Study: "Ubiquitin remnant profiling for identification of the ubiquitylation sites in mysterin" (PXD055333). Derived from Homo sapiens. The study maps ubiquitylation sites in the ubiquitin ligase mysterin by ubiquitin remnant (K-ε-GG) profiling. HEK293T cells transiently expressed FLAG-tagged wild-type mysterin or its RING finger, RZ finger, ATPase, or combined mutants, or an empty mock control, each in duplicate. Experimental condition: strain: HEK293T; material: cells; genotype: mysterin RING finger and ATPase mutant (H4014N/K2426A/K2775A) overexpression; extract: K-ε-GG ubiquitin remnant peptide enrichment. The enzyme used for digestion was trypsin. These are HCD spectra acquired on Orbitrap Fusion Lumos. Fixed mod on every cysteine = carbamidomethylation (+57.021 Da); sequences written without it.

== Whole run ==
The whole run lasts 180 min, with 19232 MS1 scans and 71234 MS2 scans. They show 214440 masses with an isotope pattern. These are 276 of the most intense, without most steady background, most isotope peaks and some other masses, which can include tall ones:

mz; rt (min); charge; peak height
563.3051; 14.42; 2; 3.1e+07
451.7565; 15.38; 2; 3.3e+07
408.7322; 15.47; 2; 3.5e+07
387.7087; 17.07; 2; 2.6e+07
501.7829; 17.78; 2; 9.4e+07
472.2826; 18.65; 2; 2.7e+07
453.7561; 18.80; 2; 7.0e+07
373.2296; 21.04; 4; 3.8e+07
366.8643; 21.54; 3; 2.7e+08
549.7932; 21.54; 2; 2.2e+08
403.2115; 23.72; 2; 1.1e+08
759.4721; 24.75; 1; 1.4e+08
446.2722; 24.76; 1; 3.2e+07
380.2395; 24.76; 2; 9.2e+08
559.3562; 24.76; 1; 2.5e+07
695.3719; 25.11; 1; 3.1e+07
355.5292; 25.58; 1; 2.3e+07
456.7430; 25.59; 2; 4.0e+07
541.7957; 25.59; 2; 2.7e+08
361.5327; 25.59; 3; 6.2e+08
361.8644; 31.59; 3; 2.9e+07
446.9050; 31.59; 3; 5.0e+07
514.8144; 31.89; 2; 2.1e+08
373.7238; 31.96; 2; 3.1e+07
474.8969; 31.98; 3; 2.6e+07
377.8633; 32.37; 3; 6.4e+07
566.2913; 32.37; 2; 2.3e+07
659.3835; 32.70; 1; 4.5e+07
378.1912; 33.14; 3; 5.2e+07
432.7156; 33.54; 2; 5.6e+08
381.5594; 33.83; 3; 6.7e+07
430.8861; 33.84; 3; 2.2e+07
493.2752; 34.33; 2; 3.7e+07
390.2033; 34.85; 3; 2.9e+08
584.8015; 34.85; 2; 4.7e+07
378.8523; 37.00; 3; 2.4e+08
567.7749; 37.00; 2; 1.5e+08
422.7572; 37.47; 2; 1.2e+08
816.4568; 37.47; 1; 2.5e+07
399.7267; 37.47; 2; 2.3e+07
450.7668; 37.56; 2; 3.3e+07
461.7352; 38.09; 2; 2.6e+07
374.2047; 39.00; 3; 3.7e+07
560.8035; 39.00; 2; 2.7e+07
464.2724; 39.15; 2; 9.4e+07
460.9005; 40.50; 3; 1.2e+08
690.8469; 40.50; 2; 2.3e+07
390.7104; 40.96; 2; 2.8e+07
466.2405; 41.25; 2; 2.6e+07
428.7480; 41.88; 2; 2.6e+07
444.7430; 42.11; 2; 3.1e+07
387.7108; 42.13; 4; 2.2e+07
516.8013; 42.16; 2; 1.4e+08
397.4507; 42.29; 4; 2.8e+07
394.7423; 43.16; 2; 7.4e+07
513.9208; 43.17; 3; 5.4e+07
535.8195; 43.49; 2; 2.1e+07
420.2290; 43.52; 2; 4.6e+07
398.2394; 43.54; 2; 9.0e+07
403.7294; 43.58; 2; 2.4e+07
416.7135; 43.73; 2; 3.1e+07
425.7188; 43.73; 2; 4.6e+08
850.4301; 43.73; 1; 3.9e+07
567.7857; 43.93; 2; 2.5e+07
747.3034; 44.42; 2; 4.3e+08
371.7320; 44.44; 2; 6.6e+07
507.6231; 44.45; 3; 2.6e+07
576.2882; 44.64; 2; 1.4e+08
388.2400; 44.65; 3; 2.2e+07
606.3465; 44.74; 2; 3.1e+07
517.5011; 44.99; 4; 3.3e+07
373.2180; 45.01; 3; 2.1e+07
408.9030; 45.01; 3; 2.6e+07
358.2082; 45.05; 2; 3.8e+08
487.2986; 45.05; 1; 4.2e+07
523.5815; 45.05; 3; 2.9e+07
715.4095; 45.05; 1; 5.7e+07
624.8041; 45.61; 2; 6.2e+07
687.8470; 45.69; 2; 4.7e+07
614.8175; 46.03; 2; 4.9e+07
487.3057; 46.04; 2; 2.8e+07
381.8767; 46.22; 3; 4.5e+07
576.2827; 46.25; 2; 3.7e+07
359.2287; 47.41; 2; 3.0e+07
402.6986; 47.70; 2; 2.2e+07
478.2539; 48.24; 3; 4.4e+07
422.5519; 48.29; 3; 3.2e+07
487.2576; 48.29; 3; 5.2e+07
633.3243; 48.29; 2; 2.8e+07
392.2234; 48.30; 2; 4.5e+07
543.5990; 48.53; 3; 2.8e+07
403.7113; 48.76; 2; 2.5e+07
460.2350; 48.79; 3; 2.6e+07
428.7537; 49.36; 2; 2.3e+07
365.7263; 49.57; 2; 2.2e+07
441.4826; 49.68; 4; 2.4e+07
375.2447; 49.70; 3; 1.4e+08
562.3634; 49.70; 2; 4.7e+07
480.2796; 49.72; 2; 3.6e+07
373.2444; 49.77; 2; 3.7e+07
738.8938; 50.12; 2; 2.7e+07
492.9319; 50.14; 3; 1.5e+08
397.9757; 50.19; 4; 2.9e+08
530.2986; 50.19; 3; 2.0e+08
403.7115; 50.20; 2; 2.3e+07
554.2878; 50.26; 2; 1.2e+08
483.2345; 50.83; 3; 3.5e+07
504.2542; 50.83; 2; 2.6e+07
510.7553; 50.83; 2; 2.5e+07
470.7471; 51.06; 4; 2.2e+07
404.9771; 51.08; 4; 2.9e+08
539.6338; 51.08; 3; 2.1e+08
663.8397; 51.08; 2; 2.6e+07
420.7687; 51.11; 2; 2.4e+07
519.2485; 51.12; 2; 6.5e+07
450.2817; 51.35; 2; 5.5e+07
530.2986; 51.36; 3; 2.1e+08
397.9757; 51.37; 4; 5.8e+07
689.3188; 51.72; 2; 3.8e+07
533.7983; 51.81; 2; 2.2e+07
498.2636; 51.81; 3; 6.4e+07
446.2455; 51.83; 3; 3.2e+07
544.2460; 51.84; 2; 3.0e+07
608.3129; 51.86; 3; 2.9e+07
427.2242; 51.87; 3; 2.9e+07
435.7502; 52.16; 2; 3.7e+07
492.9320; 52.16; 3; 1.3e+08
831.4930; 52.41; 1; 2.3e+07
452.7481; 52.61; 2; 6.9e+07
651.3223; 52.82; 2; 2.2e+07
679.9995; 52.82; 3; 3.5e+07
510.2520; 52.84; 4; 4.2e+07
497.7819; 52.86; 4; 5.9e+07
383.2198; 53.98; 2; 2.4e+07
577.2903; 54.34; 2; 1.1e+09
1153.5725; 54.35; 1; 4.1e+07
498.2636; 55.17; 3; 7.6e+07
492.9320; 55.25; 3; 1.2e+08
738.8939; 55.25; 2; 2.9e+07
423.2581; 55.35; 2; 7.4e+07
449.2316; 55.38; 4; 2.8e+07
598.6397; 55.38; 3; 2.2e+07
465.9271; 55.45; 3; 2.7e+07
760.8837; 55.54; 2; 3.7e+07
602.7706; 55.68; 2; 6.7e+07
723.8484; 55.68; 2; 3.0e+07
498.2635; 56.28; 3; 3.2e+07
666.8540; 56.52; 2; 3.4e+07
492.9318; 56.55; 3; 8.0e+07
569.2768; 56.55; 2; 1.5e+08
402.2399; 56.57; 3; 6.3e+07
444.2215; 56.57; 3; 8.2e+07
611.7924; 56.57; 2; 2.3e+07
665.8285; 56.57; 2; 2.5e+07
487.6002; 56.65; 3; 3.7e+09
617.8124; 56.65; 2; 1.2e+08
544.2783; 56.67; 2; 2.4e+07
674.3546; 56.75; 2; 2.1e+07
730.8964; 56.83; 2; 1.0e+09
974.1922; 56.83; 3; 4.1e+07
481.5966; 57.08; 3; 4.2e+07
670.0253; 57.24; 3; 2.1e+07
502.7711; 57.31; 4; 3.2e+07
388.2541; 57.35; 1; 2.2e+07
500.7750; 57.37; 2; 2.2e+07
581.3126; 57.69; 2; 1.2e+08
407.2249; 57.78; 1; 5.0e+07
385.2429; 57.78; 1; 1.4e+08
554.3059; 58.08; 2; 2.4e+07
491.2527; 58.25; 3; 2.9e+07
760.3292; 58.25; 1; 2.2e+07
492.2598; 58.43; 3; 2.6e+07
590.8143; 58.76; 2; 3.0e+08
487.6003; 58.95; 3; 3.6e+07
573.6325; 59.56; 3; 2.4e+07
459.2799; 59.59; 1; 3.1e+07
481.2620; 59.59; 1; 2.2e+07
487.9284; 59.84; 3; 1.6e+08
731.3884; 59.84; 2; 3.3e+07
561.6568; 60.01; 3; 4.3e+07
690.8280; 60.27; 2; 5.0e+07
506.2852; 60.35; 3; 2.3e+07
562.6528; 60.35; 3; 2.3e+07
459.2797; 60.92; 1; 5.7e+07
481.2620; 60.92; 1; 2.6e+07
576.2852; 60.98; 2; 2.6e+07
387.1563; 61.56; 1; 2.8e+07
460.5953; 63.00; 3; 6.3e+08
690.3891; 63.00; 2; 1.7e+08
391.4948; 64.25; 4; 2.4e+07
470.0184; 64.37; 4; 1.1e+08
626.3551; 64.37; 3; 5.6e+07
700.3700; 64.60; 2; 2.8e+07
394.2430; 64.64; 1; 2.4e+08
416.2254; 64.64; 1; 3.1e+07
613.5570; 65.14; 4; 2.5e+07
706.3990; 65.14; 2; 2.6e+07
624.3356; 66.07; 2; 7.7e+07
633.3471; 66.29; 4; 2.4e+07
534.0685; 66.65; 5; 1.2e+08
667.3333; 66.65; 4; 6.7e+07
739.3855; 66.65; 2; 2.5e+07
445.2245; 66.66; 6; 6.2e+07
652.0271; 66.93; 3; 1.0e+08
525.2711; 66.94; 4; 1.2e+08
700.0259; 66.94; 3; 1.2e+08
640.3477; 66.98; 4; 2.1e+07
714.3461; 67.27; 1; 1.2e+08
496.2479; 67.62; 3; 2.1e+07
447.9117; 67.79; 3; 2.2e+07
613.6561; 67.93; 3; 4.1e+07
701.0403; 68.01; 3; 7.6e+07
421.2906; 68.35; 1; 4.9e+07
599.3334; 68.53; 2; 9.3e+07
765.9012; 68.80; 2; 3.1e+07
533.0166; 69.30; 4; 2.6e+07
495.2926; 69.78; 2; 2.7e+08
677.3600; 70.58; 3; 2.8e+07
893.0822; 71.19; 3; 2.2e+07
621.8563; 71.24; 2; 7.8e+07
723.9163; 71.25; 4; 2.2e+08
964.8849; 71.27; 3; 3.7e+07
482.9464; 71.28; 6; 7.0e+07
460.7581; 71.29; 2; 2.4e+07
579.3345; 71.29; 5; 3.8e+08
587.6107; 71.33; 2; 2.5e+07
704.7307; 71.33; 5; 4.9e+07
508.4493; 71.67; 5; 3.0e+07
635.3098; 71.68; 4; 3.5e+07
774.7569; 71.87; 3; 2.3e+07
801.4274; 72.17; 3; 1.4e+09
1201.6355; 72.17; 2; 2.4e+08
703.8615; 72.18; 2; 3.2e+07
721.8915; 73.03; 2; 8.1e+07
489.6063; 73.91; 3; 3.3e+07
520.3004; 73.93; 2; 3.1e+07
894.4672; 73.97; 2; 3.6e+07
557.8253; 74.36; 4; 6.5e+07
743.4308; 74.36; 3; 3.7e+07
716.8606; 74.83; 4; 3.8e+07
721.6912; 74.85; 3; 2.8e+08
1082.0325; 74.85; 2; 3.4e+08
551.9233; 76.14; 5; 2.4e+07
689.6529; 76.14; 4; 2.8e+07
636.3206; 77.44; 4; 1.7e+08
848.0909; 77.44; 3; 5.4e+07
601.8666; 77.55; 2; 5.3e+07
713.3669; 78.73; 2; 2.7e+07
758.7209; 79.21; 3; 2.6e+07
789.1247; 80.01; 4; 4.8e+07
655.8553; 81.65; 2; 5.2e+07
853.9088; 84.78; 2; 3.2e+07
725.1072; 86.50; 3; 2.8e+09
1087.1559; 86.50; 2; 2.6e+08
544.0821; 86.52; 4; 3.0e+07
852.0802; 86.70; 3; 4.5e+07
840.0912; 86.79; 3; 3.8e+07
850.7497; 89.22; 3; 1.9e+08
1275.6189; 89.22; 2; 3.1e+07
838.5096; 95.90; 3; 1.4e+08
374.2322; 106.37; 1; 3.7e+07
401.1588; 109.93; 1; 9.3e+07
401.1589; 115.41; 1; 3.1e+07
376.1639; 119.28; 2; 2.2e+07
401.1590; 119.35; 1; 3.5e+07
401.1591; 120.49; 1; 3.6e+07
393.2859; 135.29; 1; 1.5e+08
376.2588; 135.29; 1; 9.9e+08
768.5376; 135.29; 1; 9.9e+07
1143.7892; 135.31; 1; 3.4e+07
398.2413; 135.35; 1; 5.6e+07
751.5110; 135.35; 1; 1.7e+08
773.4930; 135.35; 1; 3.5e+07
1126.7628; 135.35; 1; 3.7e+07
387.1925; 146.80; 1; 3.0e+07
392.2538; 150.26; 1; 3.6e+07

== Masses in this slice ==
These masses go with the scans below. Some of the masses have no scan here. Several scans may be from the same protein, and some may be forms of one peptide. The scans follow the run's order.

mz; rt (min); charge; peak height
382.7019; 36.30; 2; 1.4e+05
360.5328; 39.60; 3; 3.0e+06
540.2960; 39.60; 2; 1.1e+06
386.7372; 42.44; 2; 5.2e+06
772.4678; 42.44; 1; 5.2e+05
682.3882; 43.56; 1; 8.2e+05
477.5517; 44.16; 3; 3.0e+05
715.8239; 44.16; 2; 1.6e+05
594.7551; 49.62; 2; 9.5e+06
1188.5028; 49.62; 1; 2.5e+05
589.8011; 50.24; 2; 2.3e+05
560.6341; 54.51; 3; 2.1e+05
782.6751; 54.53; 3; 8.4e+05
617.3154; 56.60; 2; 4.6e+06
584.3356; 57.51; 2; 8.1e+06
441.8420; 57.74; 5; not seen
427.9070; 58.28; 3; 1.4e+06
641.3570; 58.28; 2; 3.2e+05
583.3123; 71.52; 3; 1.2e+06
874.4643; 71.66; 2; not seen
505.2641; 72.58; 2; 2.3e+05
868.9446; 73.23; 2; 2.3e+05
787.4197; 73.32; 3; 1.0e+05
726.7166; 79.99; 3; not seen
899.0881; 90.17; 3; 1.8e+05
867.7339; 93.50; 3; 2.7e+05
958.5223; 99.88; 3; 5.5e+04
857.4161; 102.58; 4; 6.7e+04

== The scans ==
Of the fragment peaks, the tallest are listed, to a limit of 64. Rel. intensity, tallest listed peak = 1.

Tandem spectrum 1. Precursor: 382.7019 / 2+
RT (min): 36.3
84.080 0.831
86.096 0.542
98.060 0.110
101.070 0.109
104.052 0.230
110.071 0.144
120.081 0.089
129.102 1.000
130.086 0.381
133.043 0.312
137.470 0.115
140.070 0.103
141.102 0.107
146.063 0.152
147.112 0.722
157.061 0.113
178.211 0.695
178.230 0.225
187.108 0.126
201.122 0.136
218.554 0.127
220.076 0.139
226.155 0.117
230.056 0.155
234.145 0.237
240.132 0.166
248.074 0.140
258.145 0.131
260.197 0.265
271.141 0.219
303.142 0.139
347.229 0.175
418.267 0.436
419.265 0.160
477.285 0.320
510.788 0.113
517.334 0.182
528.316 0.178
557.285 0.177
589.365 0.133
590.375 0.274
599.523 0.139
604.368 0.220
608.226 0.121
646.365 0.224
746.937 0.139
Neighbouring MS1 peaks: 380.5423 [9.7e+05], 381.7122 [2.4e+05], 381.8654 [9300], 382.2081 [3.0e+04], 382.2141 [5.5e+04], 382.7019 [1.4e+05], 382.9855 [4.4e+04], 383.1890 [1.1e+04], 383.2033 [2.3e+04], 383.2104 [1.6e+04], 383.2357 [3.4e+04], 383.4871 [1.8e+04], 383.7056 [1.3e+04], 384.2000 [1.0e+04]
Marked peaks: 147.112 (y1 +K); 260.197 (y2 +I); 347.229 (y3 +S); 418.267 (y4 +A); 517.334 (y5 +V); 604.368 (y6 +S); 248.074 (b2 +CS); 129.102 (y1-H2O); 130.086 (y1-NH3); 201.122 (y4-NH3++); 133.043 (a1); 220.076 (a2); 240.132 (SVA-H2O internal); 258.145 (SVA internal); 84.080 (imm(K-NH3)); 86.096 (imm(L/I))
Suggested sequence: CSVASIK (prob. 95%)

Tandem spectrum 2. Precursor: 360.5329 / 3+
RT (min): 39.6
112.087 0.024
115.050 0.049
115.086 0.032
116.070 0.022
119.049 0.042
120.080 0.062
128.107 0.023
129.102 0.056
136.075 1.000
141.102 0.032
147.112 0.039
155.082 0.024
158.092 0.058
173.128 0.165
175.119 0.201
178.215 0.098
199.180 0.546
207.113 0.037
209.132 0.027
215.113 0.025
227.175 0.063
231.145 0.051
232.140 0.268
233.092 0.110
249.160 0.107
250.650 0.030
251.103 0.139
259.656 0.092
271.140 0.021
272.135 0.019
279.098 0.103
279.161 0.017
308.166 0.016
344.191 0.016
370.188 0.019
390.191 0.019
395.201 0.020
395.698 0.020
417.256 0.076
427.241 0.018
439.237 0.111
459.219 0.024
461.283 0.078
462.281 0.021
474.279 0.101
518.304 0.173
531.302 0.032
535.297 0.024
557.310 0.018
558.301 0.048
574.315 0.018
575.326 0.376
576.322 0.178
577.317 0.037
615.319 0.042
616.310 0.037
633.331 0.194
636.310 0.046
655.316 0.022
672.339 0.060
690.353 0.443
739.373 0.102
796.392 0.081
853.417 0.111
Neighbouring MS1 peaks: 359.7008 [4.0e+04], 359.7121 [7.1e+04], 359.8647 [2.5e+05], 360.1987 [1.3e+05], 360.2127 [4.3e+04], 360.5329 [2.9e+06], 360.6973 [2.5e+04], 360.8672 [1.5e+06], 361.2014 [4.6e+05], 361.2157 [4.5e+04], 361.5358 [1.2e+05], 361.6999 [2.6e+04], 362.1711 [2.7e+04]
Marked peaks: 175.119 (y1 +R); 232.140 (y2 +G); 474.279 (y3 +K(+114.04)); 575.326 (y4 +T); 690.353 (y5 +D); 853.417 (y6 +Y); 227.175 (b2 +LI); 158.092 (y1-NH3); 215.113 (y2-NH3); 557.310 (y4-H2O); 558.301 (y4-NH3); 279.161 (y4-H2O++); 672.339 (y5-H2O); 199.180 (a2); 251.103 (YD-CO internal); 279.098 (YD internal); 344.191 (TK(+114.04) internal); 459.219 (DTK(+114.04) internal); 112.087 (imm(R-NH3)); 136.075 (imm(Y))
Suggested sequence: LIYDTK(+114.04)GR (prob. 99%)

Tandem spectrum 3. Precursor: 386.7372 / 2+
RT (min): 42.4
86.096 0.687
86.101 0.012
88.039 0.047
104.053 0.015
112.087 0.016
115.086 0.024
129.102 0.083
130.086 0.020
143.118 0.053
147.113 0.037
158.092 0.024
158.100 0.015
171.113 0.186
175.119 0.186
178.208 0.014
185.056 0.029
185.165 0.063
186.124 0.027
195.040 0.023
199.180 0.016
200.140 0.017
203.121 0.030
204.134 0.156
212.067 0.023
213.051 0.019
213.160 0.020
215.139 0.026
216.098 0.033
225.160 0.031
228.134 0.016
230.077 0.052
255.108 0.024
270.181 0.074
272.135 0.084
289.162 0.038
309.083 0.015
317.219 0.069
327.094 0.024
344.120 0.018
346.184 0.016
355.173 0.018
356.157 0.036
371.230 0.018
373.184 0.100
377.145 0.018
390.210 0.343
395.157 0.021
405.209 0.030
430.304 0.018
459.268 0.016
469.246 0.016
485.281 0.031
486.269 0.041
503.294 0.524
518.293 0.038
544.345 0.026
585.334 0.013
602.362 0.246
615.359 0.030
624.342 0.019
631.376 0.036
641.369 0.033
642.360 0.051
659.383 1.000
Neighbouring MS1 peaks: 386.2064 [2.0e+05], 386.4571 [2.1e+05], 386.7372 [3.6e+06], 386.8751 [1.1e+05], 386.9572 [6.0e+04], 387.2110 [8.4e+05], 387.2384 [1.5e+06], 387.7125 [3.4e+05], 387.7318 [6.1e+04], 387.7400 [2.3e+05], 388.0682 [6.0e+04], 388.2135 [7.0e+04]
Marked peaks: 175.119 (y1 +R); 289.162 (y2 +N); 390.210 (y3 +T); 503.294 (y4 +I); 602.362 (y5 +V); 659.383 (y6 +G); 171.113 (b2 +IG); 270.181 (b3 +V); 158.092 (y1-NH3); 272.135 (y2-NH3); 373.184 (y3-NH3); 485.281 (y4-H2O); 486.269 (y4-NH3); 585.334 (y5-NH3); 641.369 (y6-H2O); 642.360 (y6-NH3); 143.118 (a2); 185.165 (VI-CO internal); 213.160 (VI internal); 215.139 (IT internal); 216.098 (TN internal); 371.230 (GVIT internal); 86.096 (imm(L/I)); 112.087 (imm(R-NH3))
Suggested sequence: IGVITNR (prob. 95%)
Another precursor seems to contribute: DNNLLGK (2+), giving 147.113 (y1); 204.134 (y2); 230.077 (b2); 317.219 (y3); 344.120 (b3); 430.304 (y4); 544.345 (y5)

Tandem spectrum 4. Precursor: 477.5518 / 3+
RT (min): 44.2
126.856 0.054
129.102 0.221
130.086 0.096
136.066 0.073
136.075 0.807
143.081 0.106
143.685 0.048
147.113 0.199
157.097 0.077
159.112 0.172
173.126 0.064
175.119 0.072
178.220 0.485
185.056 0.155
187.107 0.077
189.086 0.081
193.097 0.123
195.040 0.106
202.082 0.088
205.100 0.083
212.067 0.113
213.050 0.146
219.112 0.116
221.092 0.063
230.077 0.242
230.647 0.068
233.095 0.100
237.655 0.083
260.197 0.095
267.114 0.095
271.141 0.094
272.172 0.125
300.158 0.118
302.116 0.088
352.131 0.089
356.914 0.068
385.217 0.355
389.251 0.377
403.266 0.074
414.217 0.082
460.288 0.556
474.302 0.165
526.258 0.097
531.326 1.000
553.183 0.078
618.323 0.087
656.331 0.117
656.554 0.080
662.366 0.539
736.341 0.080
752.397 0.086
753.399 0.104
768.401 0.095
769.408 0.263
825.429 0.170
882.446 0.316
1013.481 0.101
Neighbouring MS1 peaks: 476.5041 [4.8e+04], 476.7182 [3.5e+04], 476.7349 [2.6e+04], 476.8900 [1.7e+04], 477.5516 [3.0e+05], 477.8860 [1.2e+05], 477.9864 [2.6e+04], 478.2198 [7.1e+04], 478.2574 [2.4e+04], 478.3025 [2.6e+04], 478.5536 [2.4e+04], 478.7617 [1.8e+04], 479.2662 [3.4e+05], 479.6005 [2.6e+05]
Marked peaks: 147.113 (y1 +K); 389.251 (y2 +K(+114.04)); 460.288 (y3 +A); 230.647 (y3++); 531.326 (y4 +A); 662.366 (y5 +M); 825.429 (y6 +Y); 882.446 (y7 +G); 1013.481 (y8 +M); 230.077 (b2 +DN); 129.102 (y1-H2O); 130.086 (y1-NH3); 212.067 (b2-H2O); 213.050 (b2-NH3); 202.082 (a2); 143.081 (AA internal); 189.086 (ST internal); 193.097 (GY-CO internal); 205.100 (TM-CO internal); 221.092 (GY internal); 233.095 (TM internal); 352.131 (MGY internal); 385.217 (AAK(+114.04) internal); 136.075 (imm(Y))
Suggested sequence: DNSTMGYMAAK(+114.04)K (prob. 99%)

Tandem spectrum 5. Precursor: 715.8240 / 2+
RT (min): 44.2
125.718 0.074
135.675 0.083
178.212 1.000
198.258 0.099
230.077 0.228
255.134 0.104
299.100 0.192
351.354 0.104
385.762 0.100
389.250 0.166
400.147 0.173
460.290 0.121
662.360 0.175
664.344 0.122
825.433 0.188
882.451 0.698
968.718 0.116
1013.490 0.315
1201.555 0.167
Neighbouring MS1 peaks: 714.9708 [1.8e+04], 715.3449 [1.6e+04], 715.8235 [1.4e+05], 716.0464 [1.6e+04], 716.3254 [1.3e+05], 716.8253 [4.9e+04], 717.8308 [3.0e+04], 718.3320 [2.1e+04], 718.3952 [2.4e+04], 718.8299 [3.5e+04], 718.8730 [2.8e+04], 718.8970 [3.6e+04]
Same neutral mass as scan 4, at another charge and at about the same time. Shared peaks include scan 4's b2, y2, y3, y5, y6, y7 and y8.
Marked peaks: 389.250 (y2 +K(+114.04)K); 460.290 (y3 +A); 662.360 (y5 +MA); 825.433 (y6 +Y); 882.451 (y7 +G); 1013.490 (y8 +M); 1201.555 (y10 +ST); 230.077 (b2 +DN); 299.100 (b3-H2O); 400.147 (b4-H2O)
Suggested sequence: DNSTMGYMAAK(+114.04)K (prob. 90%); DNSTMGYMAAKK(+114.04) (prob. 10%)

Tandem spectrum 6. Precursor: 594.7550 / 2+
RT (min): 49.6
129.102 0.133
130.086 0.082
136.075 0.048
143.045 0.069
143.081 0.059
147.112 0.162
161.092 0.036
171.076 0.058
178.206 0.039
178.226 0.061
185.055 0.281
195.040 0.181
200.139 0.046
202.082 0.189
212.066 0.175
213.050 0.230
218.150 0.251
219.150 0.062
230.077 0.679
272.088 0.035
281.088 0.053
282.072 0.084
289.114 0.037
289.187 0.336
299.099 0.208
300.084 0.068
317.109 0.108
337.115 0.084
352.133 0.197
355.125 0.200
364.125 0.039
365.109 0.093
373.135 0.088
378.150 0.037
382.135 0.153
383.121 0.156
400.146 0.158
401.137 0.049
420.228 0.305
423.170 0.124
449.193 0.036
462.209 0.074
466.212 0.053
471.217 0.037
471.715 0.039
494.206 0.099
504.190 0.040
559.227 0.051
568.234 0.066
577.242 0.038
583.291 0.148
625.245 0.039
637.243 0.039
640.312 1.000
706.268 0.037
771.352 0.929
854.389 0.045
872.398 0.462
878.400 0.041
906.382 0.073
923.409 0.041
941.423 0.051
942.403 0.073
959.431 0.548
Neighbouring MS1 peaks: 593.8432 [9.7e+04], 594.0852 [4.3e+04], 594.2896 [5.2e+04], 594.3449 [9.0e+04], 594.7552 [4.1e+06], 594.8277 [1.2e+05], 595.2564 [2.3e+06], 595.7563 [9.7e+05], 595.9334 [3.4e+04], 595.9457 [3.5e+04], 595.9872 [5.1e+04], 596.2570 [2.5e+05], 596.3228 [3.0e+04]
Compared with scan 5, the neutral mass is about 242.14 Da lighter. Shared peaks include that scan's b2. Moved by the same mass: scan 5's y2 to 147.112 (y1 here), y3 to 218.150 (y2 here), y5 to 420.228 (y4 here), y6 to 583.291 (y5 here), y7 to 640.312 (y6 here).
Marked peaks: 147.112 (y1 +K); 218.150 (y2 +A); 289.187 (y3 +A); 420.228 (y4 +M); 583.291 (y5 +Y); 640.312 (y6 +G); 771.352 (y7 +M); 872.398 (y8 +T); 959.431 (y9 +S); 230.077 (b2 +DN); 317.109 (b3 +S); 129.102 (y1-H2O); 130.086 (y1-NH3); 200.139 (y2-H2O); 854.389 (y8-H2O); 941.423 (y9-H2O); 942.403 (y9-NH3); 471.217 (y9-H2O++); 212.066 (b2-H2O); 213.050 (b2-NH3); 299.099 (b3-H2O); 300.084 (b3-NH3); 400.146 (b4-H2O); 202.082 (a2); 289.114 (a3); 143.081 (AA internal); 352.133 (MGY internal); 423.170 (GYMA internal); 136.075 (imm(Y)); 471.715 (y9-H2O++ iso1)
Suggested sequence: DNSTMGYMAAK (prob. 99%)

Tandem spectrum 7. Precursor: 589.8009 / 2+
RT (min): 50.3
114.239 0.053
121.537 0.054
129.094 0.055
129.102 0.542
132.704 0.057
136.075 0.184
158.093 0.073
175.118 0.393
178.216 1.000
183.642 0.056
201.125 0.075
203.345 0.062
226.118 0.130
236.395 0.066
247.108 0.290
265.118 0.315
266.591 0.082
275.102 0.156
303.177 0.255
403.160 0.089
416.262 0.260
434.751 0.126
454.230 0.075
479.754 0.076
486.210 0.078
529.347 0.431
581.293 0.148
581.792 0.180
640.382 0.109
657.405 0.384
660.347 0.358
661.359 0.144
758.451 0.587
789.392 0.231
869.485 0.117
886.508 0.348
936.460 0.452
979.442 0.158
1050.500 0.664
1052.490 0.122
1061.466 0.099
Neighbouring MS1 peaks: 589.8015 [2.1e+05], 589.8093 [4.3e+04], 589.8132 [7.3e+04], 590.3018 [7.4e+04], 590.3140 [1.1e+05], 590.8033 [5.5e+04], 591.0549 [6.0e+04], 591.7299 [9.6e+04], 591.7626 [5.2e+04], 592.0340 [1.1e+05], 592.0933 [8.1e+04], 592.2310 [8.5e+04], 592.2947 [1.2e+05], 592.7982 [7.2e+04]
Marked peaks: 175.118 (y1 +R); 660.347 (y5); 789.392 (y6 +E); 936.460 (y7 +F); 1050.500 (y8 +N); 158.093 (y1-NH3); 226.118 (b2-NH3); 581.293 (precursor-NH3++); 581.792 (precursor-NH3++ iso1)
Suggested sequence: KNFEWVAER (prob. 98%)
Another precursor seems to contribute: EYQTQLIQR (2+), giving 303.177 (y2); 416.262 (y3); 529.347 (y4); 657.405 (y5); 758.451 (y6); 886.508 (y7)

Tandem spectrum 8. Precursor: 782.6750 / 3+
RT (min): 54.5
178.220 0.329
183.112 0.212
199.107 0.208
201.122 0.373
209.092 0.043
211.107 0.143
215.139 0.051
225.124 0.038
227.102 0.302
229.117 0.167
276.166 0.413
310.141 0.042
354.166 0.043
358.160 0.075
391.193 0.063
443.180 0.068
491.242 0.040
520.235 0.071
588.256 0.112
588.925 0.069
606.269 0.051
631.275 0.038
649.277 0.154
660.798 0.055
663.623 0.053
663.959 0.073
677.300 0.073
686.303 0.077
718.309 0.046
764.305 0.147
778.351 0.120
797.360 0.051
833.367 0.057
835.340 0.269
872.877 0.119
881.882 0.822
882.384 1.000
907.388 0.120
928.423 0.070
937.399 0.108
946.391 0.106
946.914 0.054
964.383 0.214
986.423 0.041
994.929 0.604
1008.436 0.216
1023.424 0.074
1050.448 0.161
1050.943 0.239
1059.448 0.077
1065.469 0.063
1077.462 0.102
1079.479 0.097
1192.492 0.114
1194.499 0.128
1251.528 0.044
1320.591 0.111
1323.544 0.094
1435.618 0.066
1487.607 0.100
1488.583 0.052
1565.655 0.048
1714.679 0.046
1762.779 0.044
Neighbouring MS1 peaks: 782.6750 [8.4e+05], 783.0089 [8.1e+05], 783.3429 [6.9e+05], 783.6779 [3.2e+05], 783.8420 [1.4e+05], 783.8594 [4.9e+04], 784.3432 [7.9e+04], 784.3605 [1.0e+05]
Marked peaks: 276.166 (y2 +TR); 391.193 (y3 +D); 520.235 (y4 +E); 649.277 (y5 +E); 764.305 (y6 +D); 835.340 (y7 +A); 964.383 (y8 +E); 1077.462 (y9 +L); 1192.492 (y10 +D); 1320.591 (y11 +K); 660.798 (y11++); 1435.618 (y12 +D); 718.309 (y12++); 881.882 (y15++ +PTE); 994.929 (y17++ +PE); 663.623 (y17+++); 1059.448 (y18++ +E); 229.117 (b2 +EV); 358.160 (b3 +E); 872.877 (y15-H2O++); 937.399 (y16-H2O++); 986.423 (y17-NH3++); 1050.448 (y18-H2O++); 1050.943 (y18-NH3++); 211.107 (b2-H2O); 1251.528 (b11-H2O); 201.122 (a2); 199.107 (PT internal); 209.092 (EP-H2O internal); 227.102 (EP internal); 443.180 (PTED internal); 663.959 (y17+++ iso1); 882.384 (y15++ iso1)
Suggested sequence: EVEPEPTEDKDLEADEEDTR (prob. 99%)
Another precursor seems to contribute: ELEDATETADAMNR (2+), giving 491.242 (y4); 606.269 (y5); 677.300 (y6); 778.351 (y7); 907.388 (y8); 1008.436 (y9); 1079.479 (y10); 1194.499 (y11); 1323.544 (y12)

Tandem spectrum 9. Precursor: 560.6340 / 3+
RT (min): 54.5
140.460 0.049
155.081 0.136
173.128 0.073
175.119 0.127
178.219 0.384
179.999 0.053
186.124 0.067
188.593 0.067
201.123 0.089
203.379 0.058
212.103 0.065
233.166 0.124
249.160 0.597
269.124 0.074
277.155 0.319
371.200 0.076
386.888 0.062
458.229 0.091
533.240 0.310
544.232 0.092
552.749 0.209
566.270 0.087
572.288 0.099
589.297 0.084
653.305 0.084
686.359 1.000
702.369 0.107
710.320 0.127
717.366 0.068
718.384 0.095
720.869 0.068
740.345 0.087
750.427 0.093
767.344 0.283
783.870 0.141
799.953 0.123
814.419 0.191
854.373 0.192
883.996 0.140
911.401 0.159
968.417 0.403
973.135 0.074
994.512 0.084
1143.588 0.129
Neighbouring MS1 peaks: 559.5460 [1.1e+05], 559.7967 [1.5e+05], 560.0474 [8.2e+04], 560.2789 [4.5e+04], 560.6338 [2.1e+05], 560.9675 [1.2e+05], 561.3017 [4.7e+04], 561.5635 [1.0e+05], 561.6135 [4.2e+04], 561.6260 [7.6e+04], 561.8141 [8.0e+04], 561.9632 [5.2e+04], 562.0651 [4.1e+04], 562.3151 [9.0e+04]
Marked peaks: 175.119 (y1 +R); 589.297 (y5); 686.359 (y6 +P); 814.419 (y7 +Q); 1143.588 (y9 +SK(+114.04)); 572.288 (y9++); 702.369 (y11++ +LF); 277.155 (b2 +YL); 249.160 (a2)
Suggested sequence: YLLFSK(+114.04)QPSQAQR (prob. 99%)

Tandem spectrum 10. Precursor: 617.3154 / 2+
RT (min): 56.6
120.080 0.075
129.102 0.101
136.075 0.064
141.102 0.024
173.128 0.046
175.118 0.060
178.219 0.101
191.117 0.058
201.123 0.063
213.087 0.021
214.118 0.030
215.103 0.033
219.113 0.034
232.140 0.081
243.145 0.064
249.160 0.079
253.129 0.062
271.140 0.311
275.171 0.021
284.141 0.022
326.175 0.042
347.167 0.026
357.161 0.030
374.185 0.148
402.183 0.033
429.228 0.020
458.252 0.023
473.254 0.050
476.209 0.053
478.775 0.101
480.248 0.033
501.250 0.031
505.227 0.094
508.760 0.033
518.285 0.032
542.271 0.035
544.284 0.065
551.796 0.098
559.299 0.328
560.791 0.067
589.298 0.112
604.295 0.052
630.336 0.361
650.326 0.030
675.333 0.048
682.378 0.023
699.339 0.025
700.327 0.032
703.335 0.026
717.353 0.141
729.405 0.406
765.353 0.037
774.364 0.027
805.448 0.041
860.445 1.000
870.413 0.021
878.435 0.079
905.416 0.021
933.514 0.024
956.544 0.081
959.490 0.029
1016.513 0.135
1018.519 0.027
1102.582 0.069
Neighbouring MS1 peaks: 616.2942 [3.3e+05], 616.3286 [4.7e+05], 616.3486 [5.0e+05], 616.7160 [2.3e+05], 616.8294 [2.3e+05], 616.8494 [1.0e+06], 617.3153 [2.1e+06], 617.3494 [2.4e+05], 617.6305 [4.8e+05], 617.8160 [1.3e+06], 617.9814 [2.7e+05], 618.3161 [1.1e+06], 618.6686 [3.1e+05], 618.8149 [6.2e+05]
Marked peaks: 175.118 (y1 +R); 559.299 (y4 +PWT); 630.336 (y5 +A); 729.405 (y6 +V); 860.445 (y7 +M); 1102.582 (y8 +K(+114.04)); 551.796 (y8++); 374.185 (b2 +MK(+114.04)); 505.227 (b3 +M); 604.295 (b4 +V); 675.333 (b5 +A); 542.271 (y4-NH3); 357.161 (b2-NH3); 284.141 (PW internal); 473.254 (K(+114.04)MV internal)
Suggested sequence: MK(+114.04)MVAPWTR (prob. 99%)

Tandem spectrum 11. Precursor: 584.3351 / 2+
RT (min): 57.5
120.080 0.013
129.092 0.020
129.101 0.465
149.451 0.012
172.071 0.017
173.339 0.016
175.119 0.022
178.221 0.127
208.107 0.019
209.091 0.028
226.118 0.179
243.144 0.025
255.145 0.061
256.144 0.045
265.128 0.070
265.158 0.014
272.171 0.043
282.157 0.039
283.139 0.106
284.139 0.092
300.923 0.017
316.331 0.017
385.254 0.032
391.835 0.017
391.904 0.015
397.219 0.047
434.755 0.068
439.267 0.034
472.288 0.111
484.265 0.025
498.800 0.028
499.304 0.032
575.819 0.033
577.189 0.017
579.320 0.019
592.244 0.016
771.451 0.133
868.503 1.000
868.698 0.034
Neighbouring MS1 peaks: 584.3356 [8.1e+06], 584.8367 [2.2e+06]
Marked peaks: 175.119 (y1 +R); 272.171 (y2 +P); 385.254 (y3 +L); 472.288 (y4 +S); 771.451 (y6 +WI); 868.503 (y7 +P); 434.755 (y7++); 498.800 (y8++ +K); 172.071 (b2 +GN); 397.219 (b4 +KP); 255.145 (y2-NH3); 282.157 (b3-H2O); 283.139 (b3-NH3); 575.819 (precursor-NH3++); 243.144 (NK internal); 256.144 (PW-CO internal); 284.139 (PW internal); 499.304 (y8++ iso1)
Suggested sequence: GNKPWISLPR (prob. 99%)

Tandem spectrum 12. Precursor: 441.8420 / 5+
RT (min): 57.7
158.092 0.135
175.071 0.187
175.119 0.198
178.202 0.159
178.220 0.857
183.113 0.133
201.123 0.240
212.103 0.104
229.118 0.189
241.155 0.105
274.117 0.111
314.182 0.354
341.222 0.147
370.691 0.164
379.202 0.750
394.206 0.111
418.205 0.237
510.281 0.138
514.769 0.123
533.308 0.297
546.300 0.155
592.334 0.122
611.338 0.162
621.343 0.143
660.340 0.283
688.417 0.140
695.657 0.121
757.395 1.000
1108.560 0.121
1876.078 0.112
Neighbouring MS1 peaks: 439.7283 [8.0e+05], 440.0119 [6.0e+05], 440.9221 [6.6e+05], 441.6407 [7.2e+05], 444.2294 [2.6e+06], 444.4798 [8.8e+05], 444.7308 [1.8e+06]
Marked peaks: 175.119 (y1 +R); 418.205 (y3 +QD); 546.300 (y4 +K); 660.340 (y5 +N); 757.395 (y6 +P); 379.202 (y6++); 611.338 (y14+++); 229.118 (b2 +LD); 158.092 (y1-NH3); 370.691 (y6-NH3++); 201.123 (a2); 212.103 (PN internal)
Suggested sequence: LDSGK(+114.04)ELHINLIPNKQDR with an M+1 precursor (prob. 90%)

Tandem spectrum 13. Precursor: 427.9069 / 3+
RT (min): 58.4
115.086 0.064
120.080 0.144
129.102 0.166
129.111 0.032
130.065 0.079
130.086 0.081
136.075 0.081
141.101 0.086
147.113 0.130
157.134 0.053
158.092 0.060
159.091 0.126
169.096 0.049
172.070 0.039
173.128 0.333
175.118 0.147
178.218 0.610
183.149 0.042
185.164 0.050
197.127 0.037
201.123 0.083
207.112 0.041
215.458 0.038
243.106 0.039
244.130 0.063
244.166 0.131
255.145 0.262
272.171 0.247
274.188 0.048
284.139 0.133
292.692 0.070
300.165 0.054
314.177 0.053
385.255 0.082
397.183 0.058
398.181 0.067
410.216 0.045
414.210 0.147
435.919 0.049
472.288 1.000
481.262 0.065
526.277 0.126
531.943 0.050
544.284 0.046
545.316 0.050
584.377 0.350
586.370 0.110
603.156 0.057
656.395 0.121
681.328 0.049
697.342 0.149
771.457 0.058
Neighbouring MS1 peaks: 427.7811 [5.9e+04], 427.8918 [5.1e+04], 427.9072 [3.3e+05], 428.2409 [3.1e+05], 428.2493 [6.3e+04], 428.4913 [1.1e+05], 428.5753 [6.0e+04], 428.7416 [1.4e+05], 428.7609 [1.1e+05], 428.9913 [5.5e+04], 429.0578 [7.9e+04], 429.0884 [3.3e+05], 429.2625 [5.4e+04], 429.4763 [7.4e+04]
Relative to scan 11, the neutral mass is about 114.04 Da heavier. The peaks in common include that scan's b2, y1, y2, y3, y4 and y6.
Marked peaks: 175.118 (y1 +R); 272.171 (y2 +P); 385.255 (y3 +L); 472.288 (y4 +S); 771.457 (y6 +WI); 172.070 (b2 +GN); 414.210 (b3 +K(+114.04)); 697.342 (b5 +PW); 158.092 (y1-NH3); 255.145 (y2-NH3); 397.183 (b3-NH3); 526.277 (K(+114.04)PW internal); 159.091 (imm(W))
Suggested sequence: GNK(+114.04)PWISLPR (prob. 99%)

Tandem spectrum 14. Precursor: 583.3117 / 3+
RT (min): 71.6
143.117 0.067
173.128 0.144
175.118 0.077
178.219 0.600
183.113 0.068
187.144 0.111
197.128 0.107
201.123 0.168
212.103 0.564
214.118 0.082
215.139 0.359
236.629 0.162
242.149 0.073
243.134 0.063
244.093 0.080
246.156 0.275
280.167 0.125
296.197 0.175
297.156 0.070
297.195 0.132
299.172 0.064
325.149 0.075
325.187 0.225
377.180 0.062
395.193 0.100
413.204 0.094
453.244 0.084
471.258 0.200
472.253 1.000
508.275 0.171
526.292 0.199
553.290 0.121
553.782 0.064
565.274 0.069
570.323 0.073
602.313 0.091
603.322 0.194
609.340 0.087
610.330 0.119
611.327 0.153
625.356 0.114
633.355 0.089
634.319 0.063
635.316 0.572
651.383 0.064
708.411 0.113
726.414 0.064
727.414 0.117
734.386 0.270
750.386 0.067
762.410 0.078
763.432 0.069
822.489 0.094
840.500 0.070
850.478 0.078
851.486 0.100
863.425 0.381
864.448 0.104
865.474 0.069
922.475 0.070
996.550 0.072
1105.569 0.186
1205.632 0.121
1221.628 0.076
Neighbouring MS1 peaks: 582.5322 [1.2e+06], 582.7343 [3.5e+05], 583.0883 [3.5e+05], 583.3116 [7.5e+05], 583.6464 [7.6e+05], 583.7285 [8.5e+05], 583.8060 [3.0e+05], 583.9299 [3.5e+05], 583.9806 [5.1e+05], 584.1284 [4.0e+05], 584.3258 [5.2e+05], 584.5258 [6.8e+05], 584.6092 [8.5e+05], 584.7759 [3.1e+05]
Marked peaks: 175.118 (y1 +R); 246.156 (y2 +A); 472.253 (y4 +PE); 236.629 (y4++); 635.316 (y5 +Y); 734.386 (y6 +V); 863.425 (y7 +E); 1105.569 (y8 +K(+114.04)); 553.290 (y8++); 243.134 (b2 +EL); 413.204 (b4-H2O); 526.292 (b5-H2O); 625.356 (b6-H2O); 996.550 (b8-H2O); 215.139 (a2); 173.128 (SL-CO internal); 183.113 (SL-H2O internal); 201.123 (SL internal); 453.244 (VK(+114.04)E-H2O internal); 471.258 (VK(+114.04)E internal); 570.323 (VK(+114.04)EV internal); 634.319 (K(+114.04)EVY internal)
Suggested sequence: ELTSLVK(+114.04)EVYPEAR (prob. 99%)

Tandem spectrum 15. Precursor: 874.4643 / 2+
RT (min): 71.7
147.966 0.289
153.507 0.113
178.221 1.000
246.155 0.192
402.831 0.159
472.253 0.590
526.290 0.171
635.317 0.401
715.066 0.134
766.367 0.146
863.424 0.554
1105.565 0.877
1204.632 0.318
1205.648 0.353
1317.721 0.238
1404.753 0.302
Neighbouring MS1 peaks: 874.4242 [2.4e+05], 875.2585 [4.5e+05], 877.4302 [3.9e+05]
The same neutral mass as scan 14, at another charge and at about the same time. Shared peaks include scan 14's y2, y4, y5, y7 and y8.
Marked peaks: 246.155 (y2 +AR); 472.253 (y4 +PE); 635.317 (y5 +Y); 863.424 (y7 +EV); 1105.565 (y8 +K(+114.04)); 1204.632 (y9 +V); 1317.721 (y10 +L); 1404.753 (y11 +S); 526.290 (b5-H2O)
Suggested sequence: ELTSLVK(+114.04)EVYPEAR (prob. 99%)

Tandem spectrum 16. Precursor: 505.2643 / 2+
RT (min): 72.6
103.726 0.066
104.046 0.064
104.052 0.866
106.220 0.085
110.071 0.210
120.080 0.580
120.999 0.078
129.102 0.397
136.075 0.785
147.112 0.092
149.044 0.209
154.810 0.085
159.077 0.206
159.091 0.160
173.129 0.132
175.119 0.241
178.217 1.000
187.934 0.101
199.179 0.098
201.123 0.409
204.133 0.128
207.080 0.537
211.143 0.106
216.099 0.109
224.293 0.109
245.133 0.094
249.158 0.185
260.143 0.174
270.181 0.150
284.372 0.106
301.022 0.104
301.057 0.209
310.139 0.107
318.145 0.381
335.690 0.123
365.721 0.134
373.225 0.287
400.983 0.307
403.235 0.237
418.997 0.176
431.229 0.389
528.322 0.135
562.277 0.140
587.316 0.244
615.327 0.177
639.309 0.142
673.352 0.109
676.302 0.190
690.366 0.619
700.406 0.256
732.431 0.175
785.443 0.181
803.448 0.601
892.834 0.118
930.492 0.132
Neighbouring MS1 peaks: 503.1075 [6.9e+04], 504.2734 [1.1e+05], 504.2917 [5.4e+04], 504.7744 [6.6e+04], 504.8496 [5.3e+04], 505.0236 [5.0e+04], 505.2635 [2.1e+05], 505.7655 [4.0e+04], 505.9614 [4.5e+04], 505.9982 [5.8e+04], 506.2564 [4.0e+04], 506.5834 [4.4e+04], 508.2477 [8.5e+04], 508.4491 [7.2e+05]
Marked peaks: 207.080 (y2 +MG); 260.143 (b2 +MK); 373.225 (b3 +L); 690.366 (b6 +PGY); 803.448 (b7 +L); 431.229 (y8-NH3++); 785.443 (b7-H2O); 318.145 (PGY internal); 104.052 (imm(M)); 136.075 (imm(Y))
Suggested sequence: MKLPGYLMG (prob. 40%)

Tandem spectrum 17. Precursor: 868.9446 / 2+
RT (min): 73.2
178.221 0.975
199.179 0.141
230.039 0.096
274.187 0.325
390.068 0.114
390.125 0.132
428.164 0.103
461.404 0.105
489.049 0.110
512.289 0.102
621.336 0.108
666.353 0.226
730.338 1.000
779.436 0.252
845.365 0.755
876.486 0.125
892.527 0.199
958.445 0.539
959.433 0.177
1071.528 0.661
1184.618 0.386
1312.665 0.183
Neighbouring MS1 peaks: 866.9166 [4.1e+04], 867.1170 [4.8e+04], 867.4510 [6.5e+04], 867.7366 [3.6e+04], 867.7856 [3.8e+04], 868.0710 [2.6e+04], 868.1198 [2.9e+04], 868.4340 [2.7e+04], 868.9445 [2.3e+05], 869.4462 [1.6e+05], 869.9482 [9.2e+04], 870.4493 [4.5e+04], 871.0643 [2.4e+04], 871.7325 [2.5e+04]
Marked peaks: 274.187 (y2 +VR); 730.338 (y6); 845.365 (y7 +D); 958.445 (y8 +I); 1071.528 (y9 +L); 1184.618 (y10 +L); 1312.665 (y11 +Q); 666.353 (b5); 779.436 (b6 +L); 892.527 (b7 +I)
Suggested sequence: (-17.03)-QAK(+114.04)QLLIDPEDDVR (prob. 99%)

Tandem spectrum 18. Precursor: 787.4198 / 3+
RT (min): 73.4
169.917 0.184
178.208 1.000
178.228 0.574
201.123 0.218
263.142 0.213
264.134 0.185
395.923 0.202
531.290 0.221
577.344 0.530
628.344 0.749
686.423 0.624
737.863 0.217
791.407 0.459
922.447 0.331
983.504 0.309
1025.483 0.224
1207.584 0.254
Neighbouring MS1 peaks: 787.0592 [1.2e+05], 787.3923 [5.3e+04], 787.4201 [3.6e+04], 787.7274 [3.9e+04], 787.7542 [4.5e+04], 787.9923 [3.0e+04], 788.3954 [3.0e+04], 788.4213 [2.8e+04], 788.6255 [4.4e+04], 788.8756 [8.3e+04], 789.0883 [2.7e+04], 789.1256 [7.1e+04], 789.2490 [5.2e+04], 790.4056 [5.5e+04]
Marked peaks: none made
Suggested sequence: none found

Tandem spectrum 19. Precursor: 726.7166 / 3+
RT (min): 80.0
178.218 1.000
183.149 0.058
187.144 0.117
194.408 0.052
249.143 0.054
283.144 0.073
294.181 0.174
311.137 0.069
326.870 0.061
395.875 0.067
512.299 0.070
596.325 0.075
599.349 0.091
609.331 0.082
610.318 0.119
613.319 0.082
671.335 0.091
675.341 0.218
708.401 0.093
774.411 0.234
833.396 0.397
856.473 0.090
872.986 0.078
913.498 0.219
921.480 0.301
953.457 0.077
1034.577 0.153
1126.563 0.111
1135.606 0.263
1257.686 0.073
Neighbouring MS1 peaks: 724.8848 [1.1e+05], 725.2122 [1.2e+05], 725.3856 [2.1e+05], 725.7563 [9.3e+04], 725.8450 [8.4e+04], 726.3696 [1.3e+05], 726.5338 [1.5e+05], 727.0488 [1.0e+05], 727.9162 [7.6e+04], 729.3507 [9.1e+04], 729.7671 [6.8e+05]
Marked peaks: 675.341 (y4); 774.411 (y5 +V); 921.480 (y6 +F); 1034.577 (y7 +L); 1135.606 (y8 +T); 913.498 (y14++); 609.331 (y14+++); 613.319 (b5); 833.396 (b7 +GY); 1257.686 (b11); 1126.563 (b10-H2O)
Suggested sequence: HSQFIGYPITLFVEK(+114.04)ER (prob. 99%)

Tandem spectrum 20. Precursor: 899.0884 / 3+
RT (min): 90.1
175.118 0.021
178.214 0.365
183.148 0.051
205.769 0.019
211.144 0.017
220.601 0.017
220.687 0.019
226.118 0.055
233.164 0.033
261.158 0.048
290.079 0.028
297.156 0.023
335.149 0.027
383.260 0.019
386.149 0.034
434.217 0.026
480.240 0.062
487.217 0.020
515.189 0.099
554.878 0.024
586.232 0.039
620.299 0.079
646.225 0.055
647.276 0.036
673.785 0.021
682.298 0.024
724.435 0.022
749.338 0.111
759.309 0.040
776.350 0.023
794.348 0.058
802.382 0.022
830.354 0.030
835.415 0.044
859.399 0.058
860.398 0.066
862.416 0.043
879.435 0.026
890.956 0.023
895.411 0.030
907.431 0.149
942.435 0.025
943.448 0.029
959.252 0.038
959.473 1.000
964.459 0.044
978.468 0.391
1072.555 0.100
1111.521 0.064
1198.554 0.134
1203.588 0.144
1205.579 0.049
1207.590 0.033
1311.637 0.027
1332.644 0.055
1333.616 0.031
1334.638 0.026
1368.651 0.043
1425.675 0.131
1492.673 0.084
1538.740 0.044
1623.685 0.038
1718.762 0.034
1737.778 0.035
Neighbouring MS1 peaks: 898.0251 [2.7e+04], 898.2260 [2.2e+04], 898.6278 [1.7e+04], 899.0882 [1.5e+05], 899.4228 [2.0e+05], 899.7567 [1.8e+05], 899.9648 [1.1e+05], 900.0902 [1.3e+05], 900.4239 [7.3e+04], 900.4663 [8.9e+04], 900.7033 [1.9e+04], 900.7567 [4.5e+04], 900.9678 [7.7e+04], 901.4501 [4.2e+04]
Marked peaks: 175.118 (y1 +R); 335.149 (y2 +C); 434.217 (y3 +V); 620.299 (y4 +W); 749.338 (y5 +E); 862.416 (y6 +I); 959.473 (y7 +P); 480.240 (y7++); 1072.555 (y8 +I); 1332.644 (y10 +EM); 859.399 (y13++ +PQC); 647.276 (b6); 794.348 (b7 +F); 907.431 (b8 +I); 978.468 (b9 +A); 1203.588 (b11 +PQ); 682.298 (b12++ +C); 1492.673 (b13 +E); 1623.685 (b14 +M); 942.435 (y7-NH3); 776.350 (b7-H2O); 673.785 (b12-NH3++); 1718.762 (b15-H2O); 879.435 (a8); 183.148 (IP-CO internal); 211.144 (IP internal); 226.118 (PQ internal); 290.079 (CE internal); 297.156 (APQ internal); 386.149 (PQC internal); 515.189 (PQCE internal); 646.225 (PQCEM internal); 759.309 (PQCEMI internal)
Suggested sequence: KCGETAFIAPQCEMIPIEWVCR (prob. 99%)
Another precursor seems to contribute: LFIGGLSFETTEESLR (2+), giving 261.158 (b2); 835.415 (y7); 964.459 (y8); 1111.521 (y9); 1198.554 (y10); 1311.637 (y11); 1368.651 (y12); 1425.675 (y13)

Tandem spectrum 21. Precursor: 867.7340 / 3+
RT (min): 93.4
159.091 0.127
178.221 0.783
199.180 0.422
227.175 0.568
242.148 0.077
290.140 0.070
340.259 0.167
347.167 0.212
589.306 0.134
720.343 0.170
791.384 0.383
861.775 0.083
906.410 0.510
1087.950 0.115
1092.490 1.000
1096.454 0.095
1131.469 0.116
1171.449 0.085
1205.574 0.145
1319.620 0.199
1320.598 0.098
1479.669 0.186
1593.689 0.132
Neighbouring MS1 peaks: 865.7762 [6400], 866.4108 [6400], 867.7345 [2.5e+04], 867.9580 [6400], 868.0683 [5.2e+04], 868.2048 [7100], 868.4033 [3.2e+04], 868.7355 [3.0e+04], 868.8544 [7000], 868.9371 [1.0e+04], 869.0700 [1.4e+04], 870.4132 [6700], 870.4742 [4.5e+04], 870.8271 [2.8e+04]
Marked peaks: 347.167 (y3 +GDR); 589.306 (y4 +K(+114.04)); 720.343 (y5 +M); 791.384 (y6 +A); 906.410 (y7 +D); 1092.490 (y8 +W); 1205.574 (y9 +I); 1319.620 (y10 +N); 1593.689 (y12 +NC); 1131.469 (y18++); 227.175 (b2 +LL); 340.259 (b3 +L); 199.180 (a2); 242.148 (LAG internal); 159.091 (imm(W))
Suggested sequence: LLLAGYDDFNCNIWDAMK(+114.04)GDR (prob. 99%)

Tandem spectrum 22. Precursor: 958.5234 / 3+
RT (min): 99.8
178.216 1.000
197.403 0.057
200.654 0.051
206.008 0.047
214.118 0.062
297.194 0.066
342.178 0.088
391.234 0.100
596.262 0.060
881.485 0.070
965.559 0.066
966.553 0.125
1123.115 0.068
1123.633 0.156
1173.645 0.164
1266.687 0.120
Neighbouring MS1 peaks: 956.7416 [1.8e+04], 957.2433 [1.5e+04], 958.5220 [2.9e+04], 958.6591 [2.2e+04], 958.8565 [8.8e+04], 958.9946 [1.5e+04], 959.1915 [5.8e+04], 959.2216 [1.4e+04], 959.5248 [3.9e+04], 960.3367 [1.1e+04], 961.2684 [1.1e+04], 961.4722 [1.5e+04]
Marked peaks: 391.234 (y3 +PFK); 1123.115 (y19++); 1173.645 (y20++ +T); 1266.687 (y21++ +W); 214.118 (b2 +VN); 342.178 (b3 +Q)
Suggested sequence: VNQWTTNVVEQTLSQLTK(+114.04)LGKPFK (prob. 35%); VNQWTTNVVEQTLSQLTKLGK(+114.04)PFK (prob. 25%)

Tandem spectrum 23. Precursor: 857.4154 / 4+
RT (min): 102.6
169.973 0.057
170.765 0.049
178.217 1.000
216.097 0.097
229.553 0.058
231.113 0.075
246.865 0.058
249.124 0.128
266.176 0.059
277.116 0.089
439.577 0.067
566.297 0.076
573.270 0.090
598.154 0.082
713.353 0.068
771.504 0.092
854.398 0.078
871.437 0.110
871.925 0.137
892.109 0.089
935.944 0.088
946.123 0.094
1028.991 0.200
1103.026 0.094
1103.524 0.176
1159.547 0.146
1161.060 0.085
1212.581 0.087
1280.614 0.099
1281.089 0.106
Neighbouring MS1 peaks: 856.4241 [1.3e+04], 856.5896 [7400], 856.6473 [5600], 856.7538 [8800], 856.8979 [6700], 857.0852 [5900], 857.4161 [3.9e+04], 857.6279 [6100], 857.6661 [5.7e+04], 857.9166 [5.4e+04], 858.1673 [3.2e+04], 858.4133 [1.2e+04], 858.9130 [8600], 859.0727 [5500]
Marked peaks: 566.297 (y5); 713.353 (y6 +F); 871.437 (y15++); 935.944 (y16++ +E); 1028.991 (y18++ +GE); 1159.547 (y20++ +NF); 1280.614 (y21++ +K(+114.04)); 946.123 (y23+++ +YI); 277.116 (b2 +EF); 573.270 (b5-H2O); 249.124 (a2)
Suggested sequence: EFTNVYIK(+114.04)NFGEEVDDESLKELFSQFGK (prob. 90%)

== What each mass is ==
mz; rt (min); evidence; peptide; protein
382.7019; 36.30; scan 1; CSVASIK; EIF2S2
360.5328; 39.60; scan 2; LIYDTK(+114.04)GR; RPS4X
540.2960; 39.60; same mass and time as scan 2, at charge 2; LIYDTK(+114.04)GR; RPS4X
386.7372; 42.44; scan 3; IGVITNR; RPS4X
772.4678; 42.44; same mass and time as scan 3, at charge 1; IGVITNR; RPS4X
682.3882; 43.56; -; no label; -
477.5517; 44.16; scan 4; DNSTMGYMAAK(+114.04)K; HSP90AA1
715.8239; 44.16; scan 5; DNSTMGYMAAK(+114.04)K (site uncertain); HSP90AA1
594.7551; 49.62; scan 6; DNSTMGYMAAK; HSP90AA1
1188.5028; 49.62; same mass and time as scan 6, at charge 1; DNSTMGYMAAK; HSP90AA1
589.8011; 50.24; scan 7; KNFEWVAER; PAICS
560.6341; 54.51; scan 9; YLLFSK(+114.04)QPSQAQR; TTC19
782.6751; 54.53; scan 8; EVEPEPTEDKDLEADEEDTR; EIF2S2
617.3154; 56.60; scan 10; MK(+114.04)MVAPWTR; LAPTM4B
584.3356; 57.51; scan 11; GNKPWISLPR; RPS4X (or a close relative)
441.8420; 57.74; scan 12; LDSGK(+114.04)ELHINLIPNKQDR with an M+1 precursor; HSP90AA1
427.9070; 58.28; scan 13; GNK(+114.04)PWISLPR; RPS4X (or a close relative)
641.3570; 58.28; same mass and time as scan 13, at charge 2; GNK(+114.04)PWISLPR; RPS4X (or a close relative)
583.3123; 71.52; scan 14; ELTSLVK(+114.04)EVYPEAR; SAP18
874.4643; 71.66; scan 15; ELTSLVK(+114.04)EVYPEAR; SAP18
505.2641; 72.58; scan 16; MKLPGYLMG (only a guess); OSTC, if the peptide is right
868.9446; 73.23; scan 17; (-17.03)-QAK(+114.04)QLLIDPEDDVR; CDH2
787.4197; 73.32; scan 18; no label; -
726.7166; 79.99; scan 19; HSQFIGYPITLFVEK(+114.04)ER; HSP90AA1
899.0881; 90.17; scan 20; KCGETAFIAPQCEMIPIEWVCR; PAICS
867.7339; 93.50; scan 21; LLLAGYDDFNCNIWDAMK(+114.04)GDR; GNB2
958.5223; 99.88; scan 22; VNQWTTNVVEQTLSQLTK(+114.04)LGKPFK (only a guess); DYNLT1, if the peptide is right
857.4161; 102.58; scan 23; EFTNVYIK(+114.04)NFGEEVDDESLKELFSQFGK; PABPC4

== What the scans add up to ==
- Scans 1 and 8: 2 peptides of Eukaryotic translation initiation factor 2 subunit 2 (EIF2S2, P20042). These scans cover residues 43-62 and 309-315 of its 333 residues.
- Scans 2, 3, 11 and 13: 3 peptides of Small ribosomal subunit protein eS4, X isoform (RPS4X, P62701). These scans cover residues 101-108, 192-198 and 231-240 of its 263 residues. 1 of the peptides could also come from a close relative.
- Scans 4, 5, 6, 12 and 19: 4 peptides of Heat shock protein HSP 90-alpha (HSP90AA1, P07900). These scans cover residues 70-87, 210-226 and 621-632 of its 732 residues.
- Scans 7 and 20: 2 peptides of Bifunctional phosphoribosylaminoimidazole carboxylase/phosphoribosylaminoimidazole succinocarboxamide synthetase (PAICS, P22234). These scans cover residues 80-101 and 247-255 of its 425 residues.